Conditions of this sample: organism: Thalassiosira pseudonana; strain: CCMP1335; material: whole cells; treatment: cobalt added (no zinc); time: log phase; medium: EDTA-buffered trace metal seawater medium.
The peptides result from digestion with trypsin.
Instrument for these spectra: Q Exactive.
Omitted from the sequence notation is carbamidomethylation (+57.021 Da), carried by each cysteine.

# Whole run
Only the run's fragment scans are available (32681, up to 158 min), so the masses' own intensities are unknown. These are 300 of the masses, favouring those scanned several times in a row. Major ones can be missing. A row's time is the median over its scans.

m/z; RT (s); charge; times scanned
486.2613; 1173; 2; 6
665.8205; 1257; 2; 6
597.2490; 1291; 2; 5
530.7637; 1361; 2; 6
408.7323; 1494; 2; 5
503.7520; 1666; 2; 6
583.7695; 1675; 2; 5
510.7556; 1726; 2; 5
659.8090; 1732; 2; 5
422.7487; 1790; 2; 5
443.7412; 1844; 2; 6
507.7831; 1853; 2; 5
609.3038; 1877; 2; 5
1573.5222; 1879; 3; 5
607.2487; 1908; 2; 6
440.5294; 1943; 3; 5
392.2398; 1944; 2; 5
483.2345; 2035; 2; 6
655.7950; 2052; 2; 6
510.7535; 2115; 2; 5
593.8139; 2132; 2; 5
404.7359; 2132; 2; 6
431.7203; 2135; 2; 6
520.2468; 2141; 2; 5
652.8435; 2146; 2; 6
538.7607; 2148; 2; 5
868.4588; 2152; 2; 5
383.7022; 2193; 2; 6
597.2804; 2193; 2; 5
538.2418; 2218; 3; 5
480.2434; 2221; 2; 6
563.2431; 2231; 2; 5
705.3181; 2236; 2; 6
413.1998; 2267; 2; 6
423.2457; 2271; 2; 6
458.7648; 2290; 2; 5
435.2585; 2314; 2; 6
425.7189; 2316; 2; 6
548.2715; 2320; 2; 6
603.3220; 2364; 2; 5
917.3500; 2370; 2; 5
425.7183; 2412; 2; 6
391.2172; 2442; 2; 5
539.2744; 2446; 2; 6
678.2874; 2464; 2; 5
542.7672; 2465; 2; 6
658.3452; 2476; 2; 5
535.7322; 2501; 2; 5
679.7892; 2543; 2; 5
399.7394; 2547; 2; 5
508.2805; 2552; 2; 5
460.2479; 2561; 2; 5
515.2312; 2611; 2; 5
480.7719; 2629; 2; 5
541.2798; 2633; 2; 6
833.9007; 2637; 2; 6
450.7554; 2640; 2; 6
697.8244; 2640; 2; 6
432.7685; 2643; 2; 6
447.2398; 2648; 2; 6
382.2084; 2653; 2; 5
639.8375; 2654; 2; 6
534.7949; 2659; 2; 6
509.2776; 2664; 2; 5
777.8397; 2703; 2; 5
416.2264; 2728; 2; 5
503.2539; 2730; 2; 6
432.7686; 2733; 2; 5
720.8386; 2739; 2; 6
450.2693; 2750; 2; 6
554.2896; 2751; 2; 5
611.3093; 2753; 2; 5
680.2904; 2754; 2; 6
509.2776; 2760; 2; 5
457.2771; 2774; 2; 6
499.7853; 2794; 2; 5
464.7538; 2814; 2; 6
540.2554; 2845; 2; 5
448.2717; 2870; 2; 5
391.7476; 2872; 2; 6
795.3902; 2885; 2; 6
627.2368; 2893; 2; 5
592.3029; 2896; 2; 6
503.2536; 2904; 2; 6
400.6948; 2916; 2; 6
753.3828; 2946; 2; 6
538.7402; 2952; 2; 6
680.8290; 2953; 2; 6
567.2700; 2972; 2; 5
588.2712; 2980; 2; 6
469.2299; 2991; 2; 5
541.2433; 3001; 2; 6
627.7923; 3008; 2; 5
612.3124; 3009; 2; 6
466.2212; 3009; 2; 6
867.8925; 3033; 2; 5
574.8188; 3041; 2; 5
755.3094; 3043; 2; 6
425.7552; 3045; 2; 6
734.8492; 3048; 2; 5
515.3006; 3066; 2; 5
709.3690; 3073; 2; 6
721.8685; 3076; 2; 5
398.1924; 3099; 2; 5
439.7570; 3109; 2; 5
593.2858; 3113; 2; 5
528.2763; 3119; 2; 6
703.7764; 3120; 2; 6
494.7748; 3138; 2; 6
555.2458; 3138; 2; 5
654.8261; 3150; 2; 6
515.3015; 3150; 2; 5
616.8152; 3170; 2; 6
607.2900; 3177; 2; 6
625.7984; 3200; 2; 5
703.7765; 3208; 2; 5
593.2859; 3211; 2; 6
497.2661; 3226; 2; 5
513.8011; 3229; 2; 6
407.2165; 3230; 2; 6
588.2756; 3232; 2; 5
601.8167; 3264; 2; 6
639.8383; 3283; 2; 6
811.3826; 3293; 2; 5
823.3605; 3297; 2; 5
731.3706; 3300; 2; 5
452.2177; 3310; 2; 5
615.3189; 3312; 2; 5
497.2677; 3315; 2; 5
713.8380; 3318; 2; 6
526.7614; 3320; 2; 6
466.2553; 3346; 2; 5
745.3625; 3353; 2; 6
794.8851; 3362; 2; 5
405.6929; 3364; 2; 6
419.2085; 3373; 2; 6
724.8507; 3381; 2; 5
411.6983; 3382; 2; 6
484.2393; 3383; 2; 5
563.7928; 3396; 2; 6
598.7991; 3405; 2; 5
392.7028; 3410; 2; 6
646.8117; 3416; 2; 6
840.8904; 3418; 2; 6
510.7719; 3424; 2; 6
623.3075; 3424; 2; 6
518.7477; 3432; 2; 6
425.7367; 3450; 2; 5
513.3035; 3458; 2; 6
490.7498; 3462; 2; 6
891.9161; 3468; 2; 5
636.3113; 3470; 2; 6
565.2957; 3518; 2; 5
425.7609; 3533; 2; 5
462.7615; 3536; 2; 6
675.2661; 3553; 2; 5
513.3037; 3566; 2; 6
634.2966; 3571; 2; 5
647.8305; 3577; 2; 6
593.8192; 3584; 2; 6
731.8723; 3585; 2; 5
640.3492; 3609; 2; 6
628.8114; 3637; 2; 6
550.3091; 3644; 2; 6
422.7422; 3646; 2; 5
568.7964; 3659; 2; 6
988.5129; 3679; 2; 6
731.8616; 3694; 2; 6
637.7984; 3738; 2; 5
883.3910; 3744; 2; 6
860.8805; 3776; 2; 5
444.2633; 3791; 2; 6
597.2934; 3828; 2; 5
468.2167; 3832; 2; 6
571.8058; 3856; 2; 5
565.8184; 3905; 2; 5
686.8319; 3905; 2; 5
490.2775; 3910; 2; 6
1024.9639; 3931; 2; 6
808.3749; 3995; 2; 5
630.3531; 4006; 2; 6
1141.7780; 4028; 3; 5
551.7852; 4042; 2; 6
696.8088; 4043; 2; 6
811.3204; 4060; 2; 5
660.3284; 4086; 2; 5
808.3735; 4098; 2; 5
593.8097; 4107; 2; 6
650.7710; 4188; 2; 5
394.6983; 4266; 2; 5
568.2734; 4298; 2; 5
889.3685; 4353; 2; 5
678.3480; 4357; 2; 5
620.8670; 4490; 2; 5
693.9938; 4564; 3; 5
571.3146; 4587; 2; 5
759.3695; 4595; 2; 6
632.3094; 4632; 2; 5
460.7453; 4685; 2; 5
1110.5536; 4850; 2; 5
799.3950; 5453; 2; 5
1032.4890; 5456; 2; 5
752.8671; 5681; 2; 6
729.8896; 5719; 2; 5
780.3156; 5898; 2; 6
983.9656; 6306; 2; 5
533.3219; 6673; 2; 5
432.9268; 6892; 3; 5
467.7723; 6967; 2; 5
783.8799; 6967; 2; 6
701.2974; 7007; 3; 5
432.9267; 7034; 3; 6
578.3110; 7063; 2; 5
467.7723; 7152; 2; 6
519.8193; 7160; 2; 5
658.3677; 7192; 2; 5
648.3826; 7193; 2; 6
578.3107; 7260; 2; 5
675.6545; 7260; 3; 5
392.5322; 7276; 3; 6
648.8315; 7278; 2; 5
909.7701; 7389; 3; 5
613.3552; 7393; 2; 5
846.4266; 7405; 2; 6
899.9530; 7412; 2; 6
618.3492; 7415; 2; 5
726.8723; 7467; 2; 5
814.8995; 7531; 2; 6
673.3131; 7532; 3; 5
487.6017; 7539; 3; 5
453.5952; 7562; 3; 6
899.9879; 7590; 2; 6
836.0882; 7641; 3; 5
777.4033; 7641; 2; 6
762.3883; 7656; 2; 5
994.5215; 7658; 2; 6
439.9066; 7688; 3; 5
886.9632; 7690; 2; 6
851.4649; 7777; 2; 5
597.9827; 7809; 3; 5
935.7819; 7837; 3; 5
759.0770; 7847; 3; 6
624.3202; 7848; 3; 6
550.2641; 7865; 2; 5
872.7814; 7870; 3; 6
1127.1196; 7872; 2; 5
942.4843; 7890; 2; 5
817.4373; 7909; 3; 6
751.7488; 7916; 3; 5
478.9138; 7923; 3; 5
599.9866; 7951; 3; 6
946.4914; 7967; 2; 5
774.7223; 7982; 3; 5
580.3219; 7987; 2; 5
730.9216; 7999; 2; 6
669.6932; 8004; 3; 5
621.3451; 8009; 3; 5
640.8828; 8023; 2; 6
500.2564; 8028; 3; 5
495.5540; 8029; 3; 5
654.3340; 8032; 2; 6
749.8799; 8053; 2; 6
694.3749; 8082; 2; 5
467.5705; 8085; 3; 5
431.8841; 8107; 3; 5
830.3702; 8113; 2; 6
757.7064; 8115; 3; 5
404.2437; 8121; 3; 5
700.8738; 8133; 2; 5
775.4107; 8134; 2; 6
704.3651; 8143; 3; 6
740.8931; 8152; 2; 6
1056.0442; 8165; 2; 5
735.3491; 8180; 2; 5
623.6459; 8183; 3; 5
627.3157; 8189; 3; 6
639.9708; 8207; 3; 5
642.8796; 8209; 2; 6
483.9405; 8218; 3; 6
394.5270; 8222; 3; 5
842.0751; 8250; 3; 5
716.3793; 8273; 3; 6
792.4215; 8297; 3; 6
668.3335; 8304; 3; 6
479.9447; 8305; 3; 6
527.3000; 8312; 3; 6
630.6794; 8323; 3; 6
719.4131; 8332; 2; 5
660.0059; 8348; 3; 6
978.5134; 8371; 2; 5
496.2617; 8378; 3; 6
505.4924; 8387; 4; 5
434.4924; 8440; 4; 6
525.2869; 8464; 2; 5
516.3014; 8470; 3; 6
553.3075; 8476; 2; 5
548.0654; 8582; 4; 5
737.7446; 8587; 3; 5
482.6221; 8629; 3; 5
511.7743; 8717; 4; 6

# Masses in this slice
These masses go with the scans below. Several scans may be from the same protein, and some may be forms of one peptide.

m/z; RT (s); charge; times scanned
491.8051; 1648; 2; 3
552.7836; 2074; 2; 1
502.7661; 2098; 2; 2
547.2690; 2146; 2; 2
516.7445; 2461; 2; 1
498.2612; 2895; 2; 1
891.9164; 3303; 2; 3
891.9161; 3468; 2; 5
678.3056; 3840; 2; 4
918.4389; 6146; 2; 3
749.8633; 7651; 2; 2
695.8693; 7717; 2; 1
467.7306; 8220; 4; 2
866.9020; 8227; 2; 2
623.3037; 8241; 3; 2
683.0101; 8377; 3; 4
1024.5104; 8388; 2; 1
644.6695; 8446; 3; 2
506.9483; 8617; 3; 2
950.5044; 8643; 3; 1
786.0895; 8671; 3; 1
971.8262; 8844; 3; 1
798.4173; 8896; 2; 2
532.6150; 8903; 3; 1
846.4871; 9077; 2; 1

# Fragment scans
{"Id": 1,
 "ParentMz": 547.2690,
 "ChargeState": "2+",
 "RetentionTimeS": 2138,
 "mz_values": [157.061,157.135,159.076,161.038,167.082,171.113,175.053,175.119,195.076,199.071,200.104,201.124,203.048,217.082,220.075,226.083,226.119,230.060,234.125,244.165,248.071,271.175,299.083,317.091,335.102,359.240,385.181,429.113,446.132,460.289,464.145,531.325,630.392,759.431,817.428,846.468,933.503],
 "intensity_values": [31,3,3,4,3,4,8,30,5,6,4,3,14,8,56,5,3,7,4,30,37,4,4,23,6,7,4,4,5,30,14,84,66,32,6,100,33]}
Call: CSSEVATAIR
How sure: 0.99
From: Small ribosomal subunit protein uS5 (RS2, B8C8V8, Thalassiosira pseudonana)
Explained peaks:
ion	m/z
y8	846.47
y5	531.33
y6	630.39
a2	220.08
b2	248.07
y9	933.50
y7	759.43
y1	175.12
y4	460.29
b3-H2O	317.09
b4	464.15
int SE	217.08
b2-H2O	230.06
y3	359.24
int SE-H2O	199.07
b3	335.10
b4-H2O	446.13
int VA	171.11
y2-NH3	271.18

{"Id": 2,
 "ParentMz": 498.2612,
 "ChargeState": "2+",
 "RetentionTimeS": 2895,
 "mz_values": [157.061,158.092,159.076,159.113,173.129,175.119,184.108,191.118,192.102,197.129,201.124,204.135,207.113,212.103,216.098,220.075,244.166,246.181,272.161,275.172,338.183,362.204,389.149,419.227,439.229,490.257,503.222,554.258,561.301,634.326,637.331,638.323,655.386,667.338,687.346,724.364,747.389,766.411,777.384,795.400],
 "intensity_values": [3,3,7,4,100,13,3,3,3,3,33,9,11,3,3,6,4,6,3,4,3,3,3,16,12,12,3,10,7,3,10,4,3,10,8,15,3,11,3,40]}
Call: SIASFAGSAGK
How sure: 0.99
From: Serine aminopeptidase S33 domain-containing protein (THAPSDRAFT_8472, B8C9K8, Thalassiosira pseudonana)
Explained peaks:
ion	m/z
a2	173.13
y9	795.40
b2	201.12
y5	419.23
y8	724.36
y7	637.33
y2	204.14
int AS	159.08
a3	244.17
y3	275.17
int AGS	216.10
b3	272.16
y9-H2O	777.38
b7	634.33
y4	362.20

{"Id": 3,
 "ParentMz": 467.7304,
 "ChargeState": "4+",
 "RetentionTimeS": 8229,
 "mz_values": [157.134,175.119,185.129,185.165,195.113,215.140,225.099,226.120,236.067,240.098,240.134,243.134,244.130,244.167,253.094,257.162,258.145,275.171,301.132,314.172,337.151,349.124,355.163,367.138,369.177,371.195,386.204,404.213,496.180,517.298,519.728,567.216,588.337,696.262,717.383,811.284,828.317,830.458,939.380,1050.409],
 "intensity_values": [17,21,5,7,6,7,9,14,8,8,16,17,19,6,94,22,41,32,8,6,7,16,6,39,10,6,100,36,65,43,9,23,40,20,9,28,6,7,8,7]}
Call: DHNEAEDKVIEALEQK
How sure: 0.99
From: ATP synthase subunit b (THAPSDRAFT_24864, B8CCH4, Thalassiosira pseudonana)
Explained peaks:
ion	m/z
y3-H2O	386.20
b2	253.09
b4	496.18
y4	517.30
y2-NH3	258.15
y5	588.34
b3	367.14
y3	404.21
y2	275.17
b7	811.28
b5	567.22
y2-H2O	257.16
b6	696.26
int DK	244.13
int IE	243.13
int AL-CO	157.13
b3-H2O	349.12
b9^2+	519.73
a2	225.10
y6	717.38
b8	939.38
y7	830.46
int IE-CO	215.14
int IEA	314.17
int LEQ	371.20
int AL	185.13

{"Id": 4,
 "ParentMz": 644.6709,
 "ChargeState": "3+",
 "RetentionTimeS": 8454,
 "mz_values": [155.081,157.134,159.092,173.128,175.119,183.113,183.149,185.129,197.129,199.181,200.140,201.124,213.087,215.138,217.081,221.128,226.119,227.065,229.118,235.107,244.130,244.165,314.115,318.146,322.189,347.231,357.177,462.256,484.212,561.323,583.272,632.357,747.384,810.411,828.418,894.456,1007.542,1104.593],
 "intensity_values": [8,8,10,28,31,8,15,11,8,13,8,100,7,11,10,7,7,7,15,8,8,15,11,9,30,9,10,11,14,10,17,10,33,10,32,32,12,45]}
Call: DLQEDKVPLFDAVDTVK
How sure: 0.99
From: Argininosuccinate lyase (ASL, B8C6D4, Thalassiosira pseudonana)
Explained peaks:
ion	m/z
a2	201.12
y10	1104.59
y7	747.38
b7	828.42
y8	894.46
b2	229.12
y9	1007.54
y4	462.26
y6	632.36
b3	357.18
int DT	217.08
y5	561.32
y3	347.23
int VP	197.13
int DK	244.13

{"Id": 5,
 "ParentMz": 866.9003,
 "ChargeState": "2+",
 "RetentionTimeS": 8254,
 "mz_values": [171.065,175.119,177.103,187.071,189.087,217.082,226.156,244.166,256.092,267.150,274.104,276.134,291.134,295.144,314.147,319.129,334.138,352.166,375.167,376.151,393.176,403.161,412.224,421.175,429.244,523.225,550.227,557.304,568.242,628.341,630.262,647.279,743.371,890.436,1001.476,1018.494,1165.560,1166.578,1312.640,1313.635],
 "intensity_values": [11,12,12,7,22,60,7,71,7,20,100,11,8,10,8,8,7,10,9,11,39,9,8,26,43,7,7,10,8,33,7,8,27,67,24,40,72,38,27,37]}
Call: SEGFFFQFDAQGQPK
How sure: 0.99
From: ATP synthase subunit b (THAPSDRAFT_24864, B8CCH4, Thalassiosira pseudonana)
Explained peaks:
ion	m/z
b3	274.10
y10	1165.56
y2	244.17
y8	890.44
b2	217.08
y4	429.24
y9	1018.49
a4	393.18
y11 M+1	1313.64
y6	628.34
y11	1312.64
y7	743.37
b4	421.18
y9-NH3	1001.48
a2	189.09
int FF-CO	267.15
int FQ	276.13
y5	557.30
int GFF	352.17
int FF	295.14
b4-H2O	403.16
int QGQ	314.15
b5	568.24
y4-NH3	412.22
b3-H2O	256.09
int EG	187.07
b5-H2O	550.23
int EGF	334.14
y2-H2O	226.16

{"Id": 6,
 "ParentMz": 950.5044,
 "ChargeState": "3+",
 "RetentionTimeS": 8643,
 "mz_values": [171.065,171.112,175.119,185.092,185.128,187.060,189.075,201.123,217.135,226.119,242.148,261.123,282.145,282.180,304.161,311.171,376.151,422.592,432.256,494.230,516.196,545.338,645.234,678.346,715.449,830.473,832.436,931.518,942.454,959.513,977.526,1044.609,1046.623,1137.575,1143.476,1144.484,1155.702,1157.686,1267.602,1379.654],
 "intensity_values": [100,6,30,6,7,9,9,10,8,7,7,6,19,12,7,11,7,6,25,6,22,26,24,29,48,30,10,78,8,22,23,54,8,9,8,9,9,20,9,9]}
Call: LSVPPSPDALPTSDDEAIITDGILSVAR
How sure: 0.90
From: Mitofilin (THAPSDRAFT_11175, B8LD99, Thalassiosira pseudonana)
Explained peaks:
ion	m/z
y9	931.52
y10	1044.61
y7	715.45
y8	830.47
y1	175.12
y5	545.34
y4	432.26
int PTSDDE	645.23
b10	977.53
b10-H2O	959.51
int PTSDD	516.20
y11	1157.69
int PPS	282.15
b3-H2O	282.18
b2	201.12
int AL	185.13
int PS	185.09
int GI	171.11

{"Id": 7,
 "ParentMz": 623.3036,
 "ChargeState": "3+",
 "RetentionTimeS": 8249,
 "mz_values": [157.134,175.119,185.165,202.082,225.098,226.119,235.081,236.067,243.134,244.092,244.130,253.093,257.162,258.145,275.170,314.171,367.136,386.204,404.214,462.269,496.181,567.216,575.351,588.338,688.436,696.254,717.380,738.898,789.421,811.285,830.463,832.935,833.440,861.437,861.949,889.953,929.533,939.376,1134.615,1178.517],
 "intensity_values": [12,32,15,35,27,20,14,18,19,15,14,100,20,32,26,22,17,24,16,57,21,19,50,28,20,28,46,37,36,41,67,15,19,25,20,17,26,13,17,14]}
The same neutral mass as scan 3, at another charge and at about the same time. Shared peaks include that scan's b6, b7, b8, y2, y3, y5, y6 and y7.
Call: DHNEAEDKVIEALEQK
How sure: 0.99
From: ATP synthase subunit b (THAPSDRAFT_24864, B8CCH4, Thalassiosira pseudonana)
Explained peaks:
ion	m/z
b2	253.09
y7	830.46
y6	717.38
b7	811.29
y2-NH3	258.15
y5	588.34
b6	696.25
a2	225.10
y8	929.53
y2	275.17
y3-H2O	386.20
int IEA	314.17
b4	496.18
y2-H2O	257.16
b5	567.22
int IE	243.13
b3	367.14
y3	404.21
int NE	244.09
int DK	244.13
b2-H2O	235.08
b8	939.38
Looks chimeric with: SGGSTGERPFSDIITSVR (3+, m/z 622.65): y1 175.12, b3 202.08, y4 462.27, y5 575.35, y6 688.44, y10 1134.62

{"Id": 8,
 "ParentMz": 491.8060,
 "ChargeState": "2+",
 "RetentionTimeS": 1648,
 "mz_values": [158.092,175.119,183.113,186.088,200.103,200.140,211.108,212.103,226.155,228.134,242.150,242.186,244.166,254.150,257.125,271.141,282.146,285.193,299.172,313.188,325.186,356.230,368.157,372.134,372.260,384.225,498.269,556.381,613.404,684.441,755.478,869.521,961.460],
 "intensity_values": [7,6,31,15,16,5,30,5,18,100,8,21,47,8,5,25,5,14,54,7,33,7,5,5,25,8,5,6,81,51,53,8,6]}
Call: LNAAGAIKPK
How sure: 0.99
From: ATP synthase subunit b (THAPSDRAFT_24864, B8CCH4, Thalassiosira pseudonana)
Explained peaks:
ion	m/z
b2	228.13
y6	613.40
b3	299.17
y8	755.48
y7	684.44
y2	244.17
b2-NH3	211.11
y3	372.26
int AAGA	271.14
int IK	242.19
y2-H2O	226.16
int AAG	200.10
int NA	186.09
int GAI	242.15
y9	869.52
int AGAI	313.19
int NA-CO	158.09
y5	556.38
b3-NH3	282.15
b6	498.27
a2	200.14
int NAA	257.13

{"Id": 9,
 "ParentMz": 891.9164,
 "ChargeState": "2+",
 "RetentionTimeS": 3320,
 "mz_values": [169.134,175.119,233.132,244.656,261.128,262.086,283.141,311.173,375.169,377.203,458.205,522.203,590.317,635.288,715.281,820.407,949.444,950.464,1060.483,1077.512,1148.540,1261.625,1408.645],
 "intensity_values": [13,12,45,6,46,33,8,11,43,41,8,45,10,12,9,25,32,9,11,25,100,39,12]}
Call: M(ox)LNM(ox)IAQEETNVTEK
How sure: 0.99
From: ATP synthase subunit b (THAPSDRAFT_24864, B8CCH4, Thalassiosira pseudonana)
Explained peaks:
ion	m/z
y10	1148.54
b2	261.13
b4	522.20
a2	233.13
b3	375.17
y3	377.20
y11	1261.63
int NM(ox)	262.09
y8	949.44
y7	820.41
y9	1077.51
y12	1408.65
b5	635.29
b3-CH4SO	311.17
y9-NH3	1060.48
y5	590.32
b4-CH4SO	458.21

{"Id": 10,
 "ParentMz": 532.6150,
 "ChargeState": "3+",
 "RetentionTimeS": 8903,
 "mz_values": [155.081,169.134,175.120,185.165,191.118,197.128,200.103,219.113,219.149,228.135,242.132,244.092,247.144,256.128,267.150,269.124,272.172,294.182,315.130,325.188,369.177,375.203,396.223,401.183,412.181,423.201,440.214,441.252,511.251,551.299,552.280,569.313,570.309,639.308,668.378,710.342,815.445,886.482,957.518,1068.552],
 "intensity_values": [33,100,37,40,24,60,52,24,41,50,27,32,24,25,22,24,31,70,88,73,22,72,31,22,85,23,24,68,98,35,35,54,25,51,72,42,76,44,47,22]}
Call: AGADPVQAAFVQFFK
How sure: 0.99
From: ATP synthase subunit b (THAPSDRAFT_24864, B8CCH4, Thalassiosira pseudonana)
Explained peaks:
ion	m/z
int PV-CO	169.13
b6	511.25
b4	315.13
b5	412.18
y6	815.45
int PVQ	325.19
int FVQ	375.20
y5	668.38
y2	294.18
y3	441.25
int PV	197.13
y4	569.31
b3	200.10
b7	639.31
int VQ	228.14
y8	957.52
y7	886.48
b8	710.34
int FV-CO	219.15
y4-NH3	552.28
y4-H2O	551.30
int GAD	244.09
int PVQA	396.22
int AF	219.11
int DPVQ	440.21
int AF-CO	191.12
int FV	247.14
int QFF	423.20
y9-NH3	1068.55

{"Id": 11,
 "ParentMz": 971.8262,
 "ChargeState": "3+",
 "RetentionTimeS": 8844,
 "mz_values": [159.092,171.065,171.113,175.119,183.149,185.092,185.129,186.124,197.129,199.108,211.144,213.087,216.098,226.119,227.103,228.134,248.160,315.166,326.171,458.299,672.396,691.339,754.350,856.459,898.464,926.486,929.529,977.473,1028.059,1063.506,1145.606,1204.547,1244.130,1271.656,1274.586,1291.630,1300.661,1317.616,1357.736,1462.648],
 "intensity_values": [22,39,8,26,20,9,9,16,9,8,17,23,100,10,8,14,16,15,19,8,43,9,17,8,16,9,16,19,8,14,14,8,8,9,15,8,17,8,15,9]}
Call: TNVGGPSSSFGIWHELVTDGTVPDIVTK
How sure: 0.90
From: Orn/DAP/Arg decarboxylase 2 N-terminal domain-containing protein (THAPSDRAFT_20613, B8BT13, Thalassiosira pseudonana)
Explained peaks:
ion	m/z
b2	216.10
y6	672.40
int PD	213.09
W immonium	159.09
int PDI	326.17
y9	929.53
y2	248.16
b3	315.17
b21-NH3^2+	1063.51
y11	1145.61
int VP	197.13
y24^2+	1271.66
int PS	185.09
int GI	171.11
y25-NH3^2+	1291.63

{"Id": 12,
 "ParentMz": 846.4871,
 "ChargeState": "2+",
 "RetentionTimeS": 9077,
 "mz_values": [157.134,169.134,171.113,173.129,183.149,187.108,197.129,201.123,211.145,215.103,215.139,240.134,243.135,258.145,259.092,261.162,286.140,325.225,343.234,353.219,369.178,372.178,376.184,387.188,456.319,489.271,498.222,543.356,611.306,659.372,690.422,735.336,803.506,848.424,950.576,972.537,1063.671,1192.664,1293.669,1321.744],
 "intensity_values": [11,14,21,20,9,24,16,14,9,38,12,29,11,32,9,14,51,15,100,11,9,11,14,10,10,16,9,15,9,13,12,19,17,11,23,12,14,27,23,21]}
Call: IGSIEEIFLFSIPVK
How sure: 0.90
Other candidates: IGSLEEIFLFSLPVK - 0.05
I/L variants: identical fragment masses.
From: Small ribosomal subunit protein uS5 (RS2, B8C8V8, Thalassiosira pseudonana)
Explained peaks for the first candidate:
ion	m/z
y3	343.23
b3	258.15
b3-H2O	240.13
y8	950.58
y11	1321.74
b2	171.11
int SI-CO	173.13
y7	803.51
int PV	197.13
y5	543.36
y3-H2O	325.23
int SI	201.12
int IF	261.16
int PV-CO	169.13
int IE-CO	215.14
y6	690.42
int IE	243.14
b4-H2O	353.22
int IEE	372.18
int GSIE	387.19
y4	456.32
b6-H2O	611.31
int IP	211.15
int IP-CO	183.15
int EE	259.09

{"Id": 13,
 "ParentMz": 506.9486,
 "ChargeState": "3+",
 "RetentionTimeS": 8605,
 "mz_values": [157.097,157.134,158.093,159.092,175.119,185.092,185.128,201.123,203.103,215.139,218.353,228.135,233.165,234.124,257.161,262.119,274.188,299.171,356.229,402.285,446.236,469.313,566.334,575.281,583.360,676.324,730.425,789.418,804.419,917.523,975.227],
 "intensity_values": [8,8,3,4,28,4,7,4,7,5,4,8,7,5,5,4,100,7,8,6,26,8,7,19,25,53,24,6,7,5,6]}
Call: KGVAINFLTEGDVR
How sure: 0.99
From: RNA helicase (THAPSDRAFT_9716, B8CC33, Thalassiosira pseudonana)
Explained peaks:
ion	m/z
y2	274.19
y6	676.32
y1	175.12
y4	446.24
b6	583.36
b7	730.43
y5	575.28
b5	469.31
int IN	228.14
int GV	157.10
int AI-CO	157.13
b4	356.23
int AI	185.13
b6-NH3	566.33
int AIN	299.17
y7	789.42
int NF-CO	234.12
y2-NH3	257.16
int LT	215.14
int NF	262.12
y1-NH3	158.09

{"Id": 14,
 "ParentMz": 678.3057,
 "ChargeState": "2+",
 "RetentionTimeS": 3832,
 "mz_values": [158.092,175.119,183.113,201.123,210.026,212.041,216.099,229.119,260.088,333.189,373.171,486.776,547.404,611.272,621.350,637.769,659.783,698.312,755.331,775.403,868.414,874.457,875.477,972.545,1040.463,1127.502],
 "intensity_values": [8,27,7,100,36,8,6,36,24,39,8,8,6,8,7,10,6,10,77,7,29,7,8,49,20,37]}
Call: DLSGDLGSYDGTR
How sure: 0.99
From: P-type sodium-transporting ATPase4 (THAPSDRAFT_204, B8BRF4, Thalassiosira pseudonana)
Explained peaks:
ion	m/z
a2	201.12
y7	755.33
y3	333.19
y11	1127.50
b2	229.12
y8	868.41
y1	175.12
int SGD	260.09
y10	1040.46
y6	698.31
b4	373.17
y1-NH3	158.09
y5	611.27

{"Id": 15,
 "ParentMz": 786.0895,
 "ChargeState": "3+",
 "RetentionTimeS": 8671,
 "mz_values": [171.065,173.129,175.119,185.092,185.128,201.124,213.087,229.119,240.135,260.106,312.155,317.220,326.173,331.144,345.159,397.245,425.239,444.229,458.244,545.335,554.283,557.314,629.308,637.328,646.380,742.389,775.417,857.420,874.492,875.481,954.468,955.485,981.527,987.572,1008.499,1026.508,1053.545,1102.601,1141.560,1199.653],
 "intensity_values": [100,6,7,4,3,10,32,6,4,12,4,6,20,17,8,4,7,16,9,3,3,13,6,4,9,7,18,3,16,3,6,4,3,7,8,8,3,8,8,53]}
Call: VCAILGQGGTSIPDIVETVEAVK
How sure: 0.99
From: Nodulation protein E (THAPSDRAFT_12152, B8CGL7, Thalassiosira pseudonana)
Explained peaks:
ion	m/z
y11	1199.65
int PD	213.09
int IPD	326.17
y7	775.42
b3	331.14
b4	444.23
y8	874.49
b5	557.31
b2	260.11
int SI	201.12
y6	646.38
int CAIL	458.24
int CAI	345.16
b11-H2O	1026.51
y10	1102.60
y9	987.57
b7	742.39
int PDIV	425.24
int DI	229.12
y3	317.22
int SI-CO	173.13
int PD-CO	185.09
int AI	185.13
y5	545.34
int PDIVE	554.28

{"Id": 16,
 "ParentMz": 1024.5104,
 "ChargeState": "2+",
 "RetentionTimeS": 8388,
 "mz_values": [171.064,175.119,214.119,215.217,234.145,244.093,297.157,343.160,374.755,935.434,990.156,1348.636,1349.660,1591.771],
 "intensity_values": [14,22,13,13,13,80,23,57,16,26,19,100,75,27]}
Call: ENVLTAAPFQEHTDFLSK with an M+1 precursor
How sure: 0.90
From: Small ribosomal subunit protein uS5 (RS2, B8C8V8, Thalassiosira pseudonana)
Explained peaks:
ion	m/z
b2	244.09
b3	343.16
y14	1591.77
int NV	214.12
y2	234.15

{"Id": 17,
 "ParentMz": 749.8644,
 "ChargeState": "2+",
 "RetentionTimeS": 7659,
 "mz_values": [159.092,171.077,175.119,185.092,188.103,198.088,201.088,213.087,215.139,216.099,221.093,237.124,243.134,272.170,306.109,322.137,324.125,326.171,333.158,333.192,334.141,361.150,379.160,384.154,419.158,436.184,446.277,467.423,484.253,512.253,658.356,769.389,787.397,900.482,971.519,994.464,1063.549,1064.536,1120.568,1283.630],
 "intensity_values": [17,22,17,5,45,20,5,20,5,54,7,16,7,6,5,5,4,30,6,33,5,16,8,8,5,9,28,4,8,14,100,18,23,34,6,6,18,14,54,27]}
Call: NTYGYLEPDLWK
How sure: 0.99
From: Small ribosomal subunit protein uS5 (RS2, B8C8V8, Thalassiosira pseudonana)
Explained peaks:
ion	m/z
y5	658.36
b2	216.10
y9	1120.57
a2	188.10
y7	900.48
y2	333.19
int PDL	326.17
y3	446.28
y10	1283.63
y6	787.40
int PD	213.09
b2-H2O	198.09
y6-H2O	769.39
y8	1063.55
W immonium	159.09
b3-H2O	361.15
int PDLW	512.25
b4	436.18
b3	379.16
int YGY	384.15
int LE	243.13
int YG	221.09
int PD-CO	185.09
b4-NH3	419.16
int LE-CO	215.14

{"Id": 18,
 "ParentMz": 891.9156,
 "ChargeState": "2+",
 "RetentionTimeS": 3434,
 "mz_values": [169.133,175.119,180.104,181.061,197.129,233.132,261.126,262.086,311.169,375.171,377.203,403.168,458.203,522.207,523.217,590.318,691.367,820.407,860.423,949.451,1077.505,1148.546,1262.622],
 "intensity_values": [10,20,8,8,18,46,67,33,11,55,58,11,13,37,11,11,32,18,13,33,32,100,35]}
The same precursor as scan 9, but 2 min later. Shared peaks include that scan's b3, b4, y3, y5, y7, y8, y9 and y10.
Call: M(ox)LNM(ox)IAQEETNVTEK
How sure: 0.99
From: ATP synthase subunit b (THAPSDRAFT_24864, B8CCH4, Thalassiosira pseudonana)
Explained peaks:
ion	m/z
y10	1148.55
b2	261.13
y3	377.20
b3	375.17
a2	233.13
b4	522.21
y8	949.45
int NM(ox)	262.09
y6	691.37
y9	1077.51
y7	820.41
b2-CH4SO	197.13
y5	590.32

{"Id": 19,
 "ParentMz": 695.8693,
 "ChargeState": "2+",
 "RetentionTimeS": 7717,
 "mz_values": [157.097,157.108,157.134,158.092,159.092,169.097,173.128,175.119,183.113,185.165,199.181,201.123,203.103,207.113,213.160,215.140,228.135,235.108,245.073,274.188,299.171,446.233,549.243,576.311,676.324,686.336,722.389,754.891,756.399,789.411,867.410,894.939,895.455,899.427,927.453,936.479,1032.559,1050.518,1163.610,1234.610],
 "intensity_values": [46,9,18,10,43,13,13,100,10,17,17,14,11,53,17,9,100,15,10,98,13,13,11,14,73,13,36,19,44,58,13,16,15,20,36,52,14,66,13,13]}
Relative to scan 13, the neutral mass is about 128.10 Da lighter. The peaks in common include that scan's y1, y2, y4, y6 and y7. Shifted by that mass: scan 13's b4 to 228.14 (b3 here).
Call: GVAINFLTEGDVR
How sure: 0.99
From: RNA helicase (THAPSDRAFT_9716, B8CC33, Thalassiosira pseudonana)
Explained peaks:
ion	m/z
b3	228.14
y1	175.12
y2	274.19
y6	676.32
y9	1050.52
y7	789.41
y8	936.48
b2	157.10
y4	446.23
y10	1163.61
int AIN	299.17
y1-NH3	158.09
int LT	215.14
y1-H2O	157.11

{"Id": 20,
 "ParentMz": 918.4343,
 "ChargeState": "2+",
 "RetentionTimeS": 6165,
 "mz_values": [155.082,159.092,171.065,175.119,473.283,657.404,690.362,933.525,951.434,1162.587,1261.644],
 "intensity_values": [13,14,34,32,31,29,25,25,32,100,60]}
Call: ANQNM(ox)VNDFEAINALR
How sure: 0.90
From: ATP synthase subunit b (THAPSDRAFT_24864, B8CCH4, Thalassiosira pseudonana)
Explained peaks:
ion	m/z
y10	1162.59
y11	1261.64
y1	175.12
y4	473.28
y6	657.40

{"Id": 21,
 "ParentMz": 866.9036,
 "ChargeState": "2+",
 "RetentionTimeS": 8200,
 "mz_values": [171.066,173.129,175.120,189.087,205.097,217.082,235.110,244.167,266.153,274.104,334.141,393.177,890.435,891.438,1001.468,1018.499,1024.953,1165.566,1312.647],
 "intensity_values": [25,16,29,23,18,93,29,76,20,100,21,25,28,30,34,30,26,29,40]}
Same precursor as scan 5. The peaks in common include scan 5's b2, b3, y2, y8, y9, y10 and y11.
Call: SEGFFFQFDAQGQPK
How sure: 0.99
From: ATP synthase subunit b (THAPSDRAFT_24864, B8CCH4, Thalassiosira pseudonana)
Explained peaks:
ion	m/z
b3	274.10
b2	217.08
y2	244.17
y11	1312.65
y9-NH3	1001.47
y9	1018.50
y8 M+1	891.44
y10	1165.57
y8	890.44
a2	189.09
int EGF	334.14
int GF	205.10

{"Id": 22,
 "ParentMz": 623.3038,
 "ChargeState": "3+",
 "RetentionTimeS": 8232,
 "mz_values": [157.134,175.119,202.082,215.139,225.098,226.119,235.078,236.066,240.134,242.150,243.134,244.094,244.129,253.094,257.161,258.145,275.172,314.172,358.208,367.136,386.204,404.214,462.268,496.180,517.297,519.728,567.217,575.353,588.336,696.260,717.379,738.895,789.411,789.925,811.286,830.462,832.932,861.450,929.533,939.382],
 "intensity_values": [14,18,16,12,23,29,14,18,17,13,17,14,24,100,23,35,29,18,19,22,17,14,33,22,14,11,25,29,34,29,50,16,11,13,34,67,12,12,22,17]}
Same precursor as scan 7 and at about the same time. Shared peaks include that scan's b7, b8, y2, y3, y5, y6, y7 and y8.
Call: DHNEAEDKVIEALEQK
How sure: 0.99
From: ATP synthase subunit b (THAPSDRAFT_24864, B8CCH4, Thalassiosira pseudonana)
Explained peaks:
ion	m/z
b2	253.09
y7	830.46
y6	717.38
y2-NH3	258.15
b7	811.29
y5	588.34
y2	275.17
b6	696.26
b5	567.22
int DK	244.13
a2	225.10
y2-H2O	257.16
b4	496.18
b3	367.14
y8	929.53
int IEA	314.17
y3-H2O	386.20
b8	939.38
int IE	243.13
int NE	244.09
y4	517.30
y3	404.21
int IE-CO	215.14
b9^2+	519.73

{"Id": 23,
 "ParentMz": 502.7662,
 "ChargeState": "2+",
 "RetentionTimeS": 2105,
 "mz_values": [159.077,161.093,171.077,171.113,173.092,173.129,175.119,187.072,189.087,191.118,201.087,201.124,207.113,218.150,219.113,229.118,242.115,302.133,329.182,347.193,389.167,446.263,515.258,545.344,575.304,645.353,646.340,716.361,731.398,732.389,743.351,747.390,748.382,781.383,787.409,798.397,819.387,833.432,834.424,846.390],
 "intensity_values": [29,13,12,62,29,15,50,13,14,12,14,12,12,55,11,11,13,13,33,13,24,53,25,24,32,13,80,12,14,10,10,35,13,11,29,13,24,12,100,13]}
Call: GLSTAEVEAK
How sure: 0.99
From: P-type sodium-transporting ATPase4 (THAPSDRAFT_204, B8BRF4, Thalassiosira pseudonana)
Explained peaks:
ion	m/z
y8	834.42
y6	646.34
b2	171.11
y2	218.15
y4	446.26
y7	747.39
y3-H2O	329.18
y5	575.30
int TA	173.09
int STAE	389.17
int ST	189.09
int AE	201.09
y3	347.19
int TAE	302.13
int ST-CO	161.09
y2-NH3	201.12
int ST-H2O	171.08
int EV	229.12

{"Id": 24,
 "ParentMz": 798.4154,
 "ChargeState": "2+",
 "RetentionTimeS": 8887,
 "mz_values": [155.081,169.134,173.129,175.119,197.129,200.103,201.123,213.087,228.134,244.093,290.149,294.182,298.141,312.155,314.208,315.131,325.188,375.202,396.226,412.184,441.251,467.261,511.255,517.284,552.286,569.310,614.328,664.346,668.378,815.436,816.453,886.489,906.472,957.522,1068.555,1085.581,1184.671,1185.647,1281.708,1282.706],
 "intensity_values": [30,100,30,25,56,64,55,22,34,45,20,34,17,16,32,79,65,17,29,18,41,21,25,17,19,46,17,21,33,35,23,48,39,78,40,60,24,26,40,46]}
Same neutral mass as scan 10, at another charge and at about the same time. Recurring here: that scan's b5, b6, y2, y3, y4, y5, y7 and y8.
Call: AGADPVQAAFVQFFK
How sure: 0.99
From: ATP synthase subunit b (THAPSDRAFT_24864, B8CCH4, Thalassiosira pseudonana)
Explained peaks:
ion	m/z
int PV-CO	169.13
b4	315.13
y8	957.52
int PVQ	325.19
b3	200.10
y9	1085.58
int PV	197.13
y7	886.49
y11 M+1	1282.71
y4	569.31
int GAD	244.09
y3	441.25
y9-NH3	1068.56
y11	1281.71
y2	294.18
int VQ	228.13
y5	668.38
int PVQA	396.23
b6	511.26
int DP	213.09
int PVQAA	467.26
int AAF	290.15
y4-NH3	552.29
b5	412.18
int PVQAAF	614.33
int FVQ	375.20
int DPV	312.16

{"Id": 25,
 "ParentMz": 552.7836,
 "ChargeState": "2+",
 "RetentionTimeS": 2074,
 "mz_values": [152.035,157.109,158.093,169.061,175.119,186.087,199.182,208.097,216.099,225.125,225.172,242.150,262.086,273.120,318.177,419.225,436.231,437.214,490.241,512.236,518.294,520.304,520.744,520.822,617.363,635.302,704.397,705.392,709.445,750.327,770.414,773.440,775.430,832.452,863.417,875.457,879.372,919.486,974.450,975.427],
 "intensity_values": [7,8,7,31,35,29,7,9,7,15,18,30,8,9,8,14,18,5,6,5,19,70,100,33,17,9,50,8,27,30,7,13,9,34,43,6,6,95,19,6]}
Call: GQSGASVETLR
How sure: 0.99
From: Uncharacterized protein (THAPSDRAFT_25047, B8CDB9, Thalassiosira pseudonana)
Explained peaks:
ion	m/z
y9	919.49
y6	704.40
y1	175.12
y8	832.45
b2-NH3	169.06
b2	186.09
y4	518.29
y5	617.36
y7	775.43
b3	273.12
y1-H2O	157.11
a2	158.09
int SGA	216.10

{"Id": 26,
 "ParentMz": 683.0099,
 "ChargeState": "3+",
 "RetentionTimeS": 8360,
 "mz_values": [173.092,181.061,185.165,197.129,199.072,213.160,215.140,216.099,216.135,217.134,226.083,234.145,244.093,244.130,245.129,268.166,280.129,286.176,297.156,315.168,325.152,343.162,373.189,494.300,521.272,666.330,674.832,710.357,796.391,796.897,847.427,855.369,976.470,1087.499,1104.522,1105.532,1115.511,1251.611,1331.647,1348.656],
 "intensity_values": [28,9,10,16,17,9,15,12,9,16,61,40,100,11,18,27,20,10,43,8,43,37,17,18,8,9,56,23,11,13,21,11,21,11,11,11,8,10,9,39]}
Call: ENVLTAAPFQEHTDFLSK
How sure: 0.99
From: Small ribosomal subunit protein uS5 (RS2, B8C8V8, Thalassiosira pseudonana)
Explained peaks:
ion	m/z
b2	244.09
b2-H2O	226.08
y11^2+	674.83
b3-H2O	325.15
y2	234.15
y11	1348.66
b3	343.16
int TA	173.09
int LTA-H2O	268.17
y12^2+	710.36
y8	976.47
y7	847.43
y4	494.30
int PF	245.13
int PFQ	373.19
int LT-H2O	197.13
int PF-CO	217.13
int LT	215.14
y14^2+ M+1	796.90
a2	216.10
y9 M+1	1105.53
int TAA	244.13
y14^2+	796.39
y9-NH3	1087.50
y9	1104.52
y10	1251.61
int VL-CO	185.17
int LTA	286.18
y11-NH3	1331.65
y2-H2O	216.14
int VL	213.16
y11-NH3^2+	666.33
a3	315.17

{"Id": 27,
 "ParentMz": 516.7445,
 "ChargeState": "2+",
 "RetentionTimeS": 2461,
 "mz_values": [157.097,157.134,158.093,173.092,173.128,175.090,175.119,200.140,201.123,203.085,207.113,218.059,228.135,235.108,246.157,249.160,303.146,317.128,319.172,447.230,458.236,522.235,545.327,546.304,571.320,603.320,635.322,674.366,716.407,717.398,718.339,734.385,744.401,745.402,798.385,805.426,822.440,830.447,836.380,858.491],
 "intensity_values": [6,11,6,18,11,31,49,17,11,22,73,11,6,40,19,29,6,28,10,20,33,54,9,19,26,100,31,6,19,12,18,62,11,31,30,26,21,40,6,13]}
Call: YAYIAM(ox)ER
How sure: 0.99
From: Nodulation protein E (THAPSDRAFT_12152, B8CGL7, Thalassiosira pseudonana)
Explained peaks:
ion	m/z
a2	207.11
y6-CH4SO	734.39
y4	522.24
y1	175.12
b2	235.11
y4-CH4SO	458.24
y5	635.32
y6	798.39
y7-CH4SO	805.43
y5-CH4SO	571.32
y1-NH3	158.09

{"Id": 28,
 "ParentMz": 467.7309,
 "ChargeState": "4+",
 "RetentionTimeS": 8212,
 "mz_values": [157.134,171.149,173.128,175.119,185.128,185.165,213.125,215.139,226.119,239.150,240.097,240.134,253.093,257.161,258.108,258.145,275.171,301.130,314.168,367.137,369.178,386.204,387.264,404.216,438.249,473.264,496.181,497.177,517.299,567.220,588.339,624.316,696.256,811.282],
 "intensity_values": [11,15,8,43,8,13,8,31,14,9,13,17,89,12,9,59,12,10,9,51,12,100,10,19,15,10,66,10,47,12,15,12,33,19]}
The same precursor as scan 3 and at about the same time. Recurring here: that scan's b4, b5, b6, b7, y2, y3, y4 and y5.
Call: DHNEAEDKVIEALEQK
How sure: 0.99
From: ATP synthase subunit b (THAPSDRAFT_24864, B8CCH4, Thalassiosira pseudonana)
Explained peaks:
ion	m/z
y3-H2O	386.20
b2	253.09
b4	496.18
y2-NH3	258.15
b3	367.14
y4	517.30
b6	696.26
b7	811.28
y3	404.22
y5	588.34
int EQ-H2O	240.10
b5	567.22
y2	275.17
y2-H2O	257.16
int AL-CO	157.13
int EQ	258.11
int AL	185.13

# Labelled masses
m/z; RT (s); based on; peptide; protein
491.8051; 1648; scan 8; LNAAGAIKPK; ATP synthase subunit b (B8CCH4)
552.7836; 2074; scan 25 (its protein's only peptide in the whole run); GQSGASVETLR; Uncharacterized protein (B8CDB9) (rests on one peptide)
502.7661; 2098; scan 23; GLSTAEVEAK; P-type sodium-transporting ATPase4 (B8BRF4)
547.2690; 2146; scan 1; CSSEVATAIR; RS2
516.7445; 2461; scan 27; YAYIAM(ox)ER; Nodulation protein E (B8CGL7)
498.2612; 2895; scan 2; SIASFAGSAGK; Serine aminopeptidase S33 domain-containing protein (B8C9K8)
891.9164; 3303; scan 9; M(ox)LNM(ox)IAQEETNVTEK; ATP synthase subunit b (B8CCH4)
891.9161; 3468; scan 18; M(ox)LNM(ox)IAQEETNVTEK; ATP synthase subunit b (B8CCH4)
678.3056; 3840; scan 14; DLSGDLGSYDGTR; P-type sodium-transporting ATPase4 (B8BRF4)
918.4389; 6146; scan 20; ANQNM(ox)VNDFEAINALR; ATP synthase subunit b (B8CCH4)
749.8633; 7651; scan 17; NTYGYLEPDLWK; RS2
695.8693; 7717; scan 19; GVAINFLTEGDVR; RNA helicase (B8CC33)
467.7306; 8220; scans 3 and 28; DHNEAEDKVIEALEQK; ATP synthase subunit b (B8CCH4)
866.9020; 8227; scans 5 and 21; SEGFFFQFDAQGQPK; ATP synthase subunit b (B8CCH4)
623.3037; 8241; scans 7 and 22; DHNEAEDKVIEALEQK; ATP synthase subunit b (B8CCH4)
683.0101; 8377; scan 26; ENVLTAAPFQEHTDFLSK; RS2
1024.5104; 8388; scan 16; ENVLTAAPFQEHTDFLSK with an M+1 precursor; RS2
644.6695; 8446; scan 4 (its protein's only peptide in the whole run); DLQEDKVPLFDAVDTVK; ASL (rests on one peptide)
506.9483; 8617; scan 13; KGVAINFLTEGDVR; RNA helicase (B8CC33)
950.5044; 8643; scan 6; LSVPPSPDALPTSDDEAIITDGILSVAR; Mitofilin (B8LD99)
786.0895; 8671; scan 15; VCAILGQGGTSIPDIVETVEAVK; Nodulation protein E (B8CGL7)
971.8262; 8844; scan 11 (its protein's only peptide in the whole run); TNVGGPSSSFGIWHELVTDGTVPDIVTK; Orn/DAP/Arg decarboxylase 2 N-terminal domain-containing protein (B8BT13) (rests on one peptide)
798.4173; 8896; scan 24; AGADPVQAAFVQFFK; ATP synthase subunit b (B8CCH4)
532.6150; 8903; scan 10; AGADPVQAAFVQFFK; ATP synthase subunit b (B8CCH4)
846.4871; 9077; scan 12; IGSIEEIFLFSIPVK; RS2

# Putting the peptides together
- Scans 1, 12, 16, 17 and 26: 4 peptides of Small ribosomal subunit protein uS5 (RS2, B8C8V8, Thalassiosira pseudonana). These scans cover residues 58-72, 126-135 and 229-258 of its 262 residues.
- Scans 3, 5, 7, 8, 9, 10, 18, 20, 21, 22, 24 and 28: 6 peptides of ATP synthase subunit b (THAPSDRAFT_24864, B8CCH4, Thalassiosira pseudonana). These scans cover residues 95-110, 116-131, 138-147, 157-171, 211-225 and 257-271 of its 274 residues.
- Scans 13 and 19: 2 peptides of RNA helicase (THAPSDRAFT_9716, B8CC33, Thalassiosira pseudonana). These scans cover residues 332-345 of its 369 residues.
- Scans 14 and 23: 2 peptides of P-type sodium-transporting ATPase4 (THAPSDRAFT_204, B8BRF4, Thalassiosira pseudonana). These scans cover residues 30-39 and 546-558 of its 1015 residues.
- Scans 15 and 27: 2 peptides of Nodulation protein E (THAPSDRAFT_12152, B8CGL7, Thalassiosira pseudonana). These scans cover residues 79-86 and 104-126 of its 419 residues.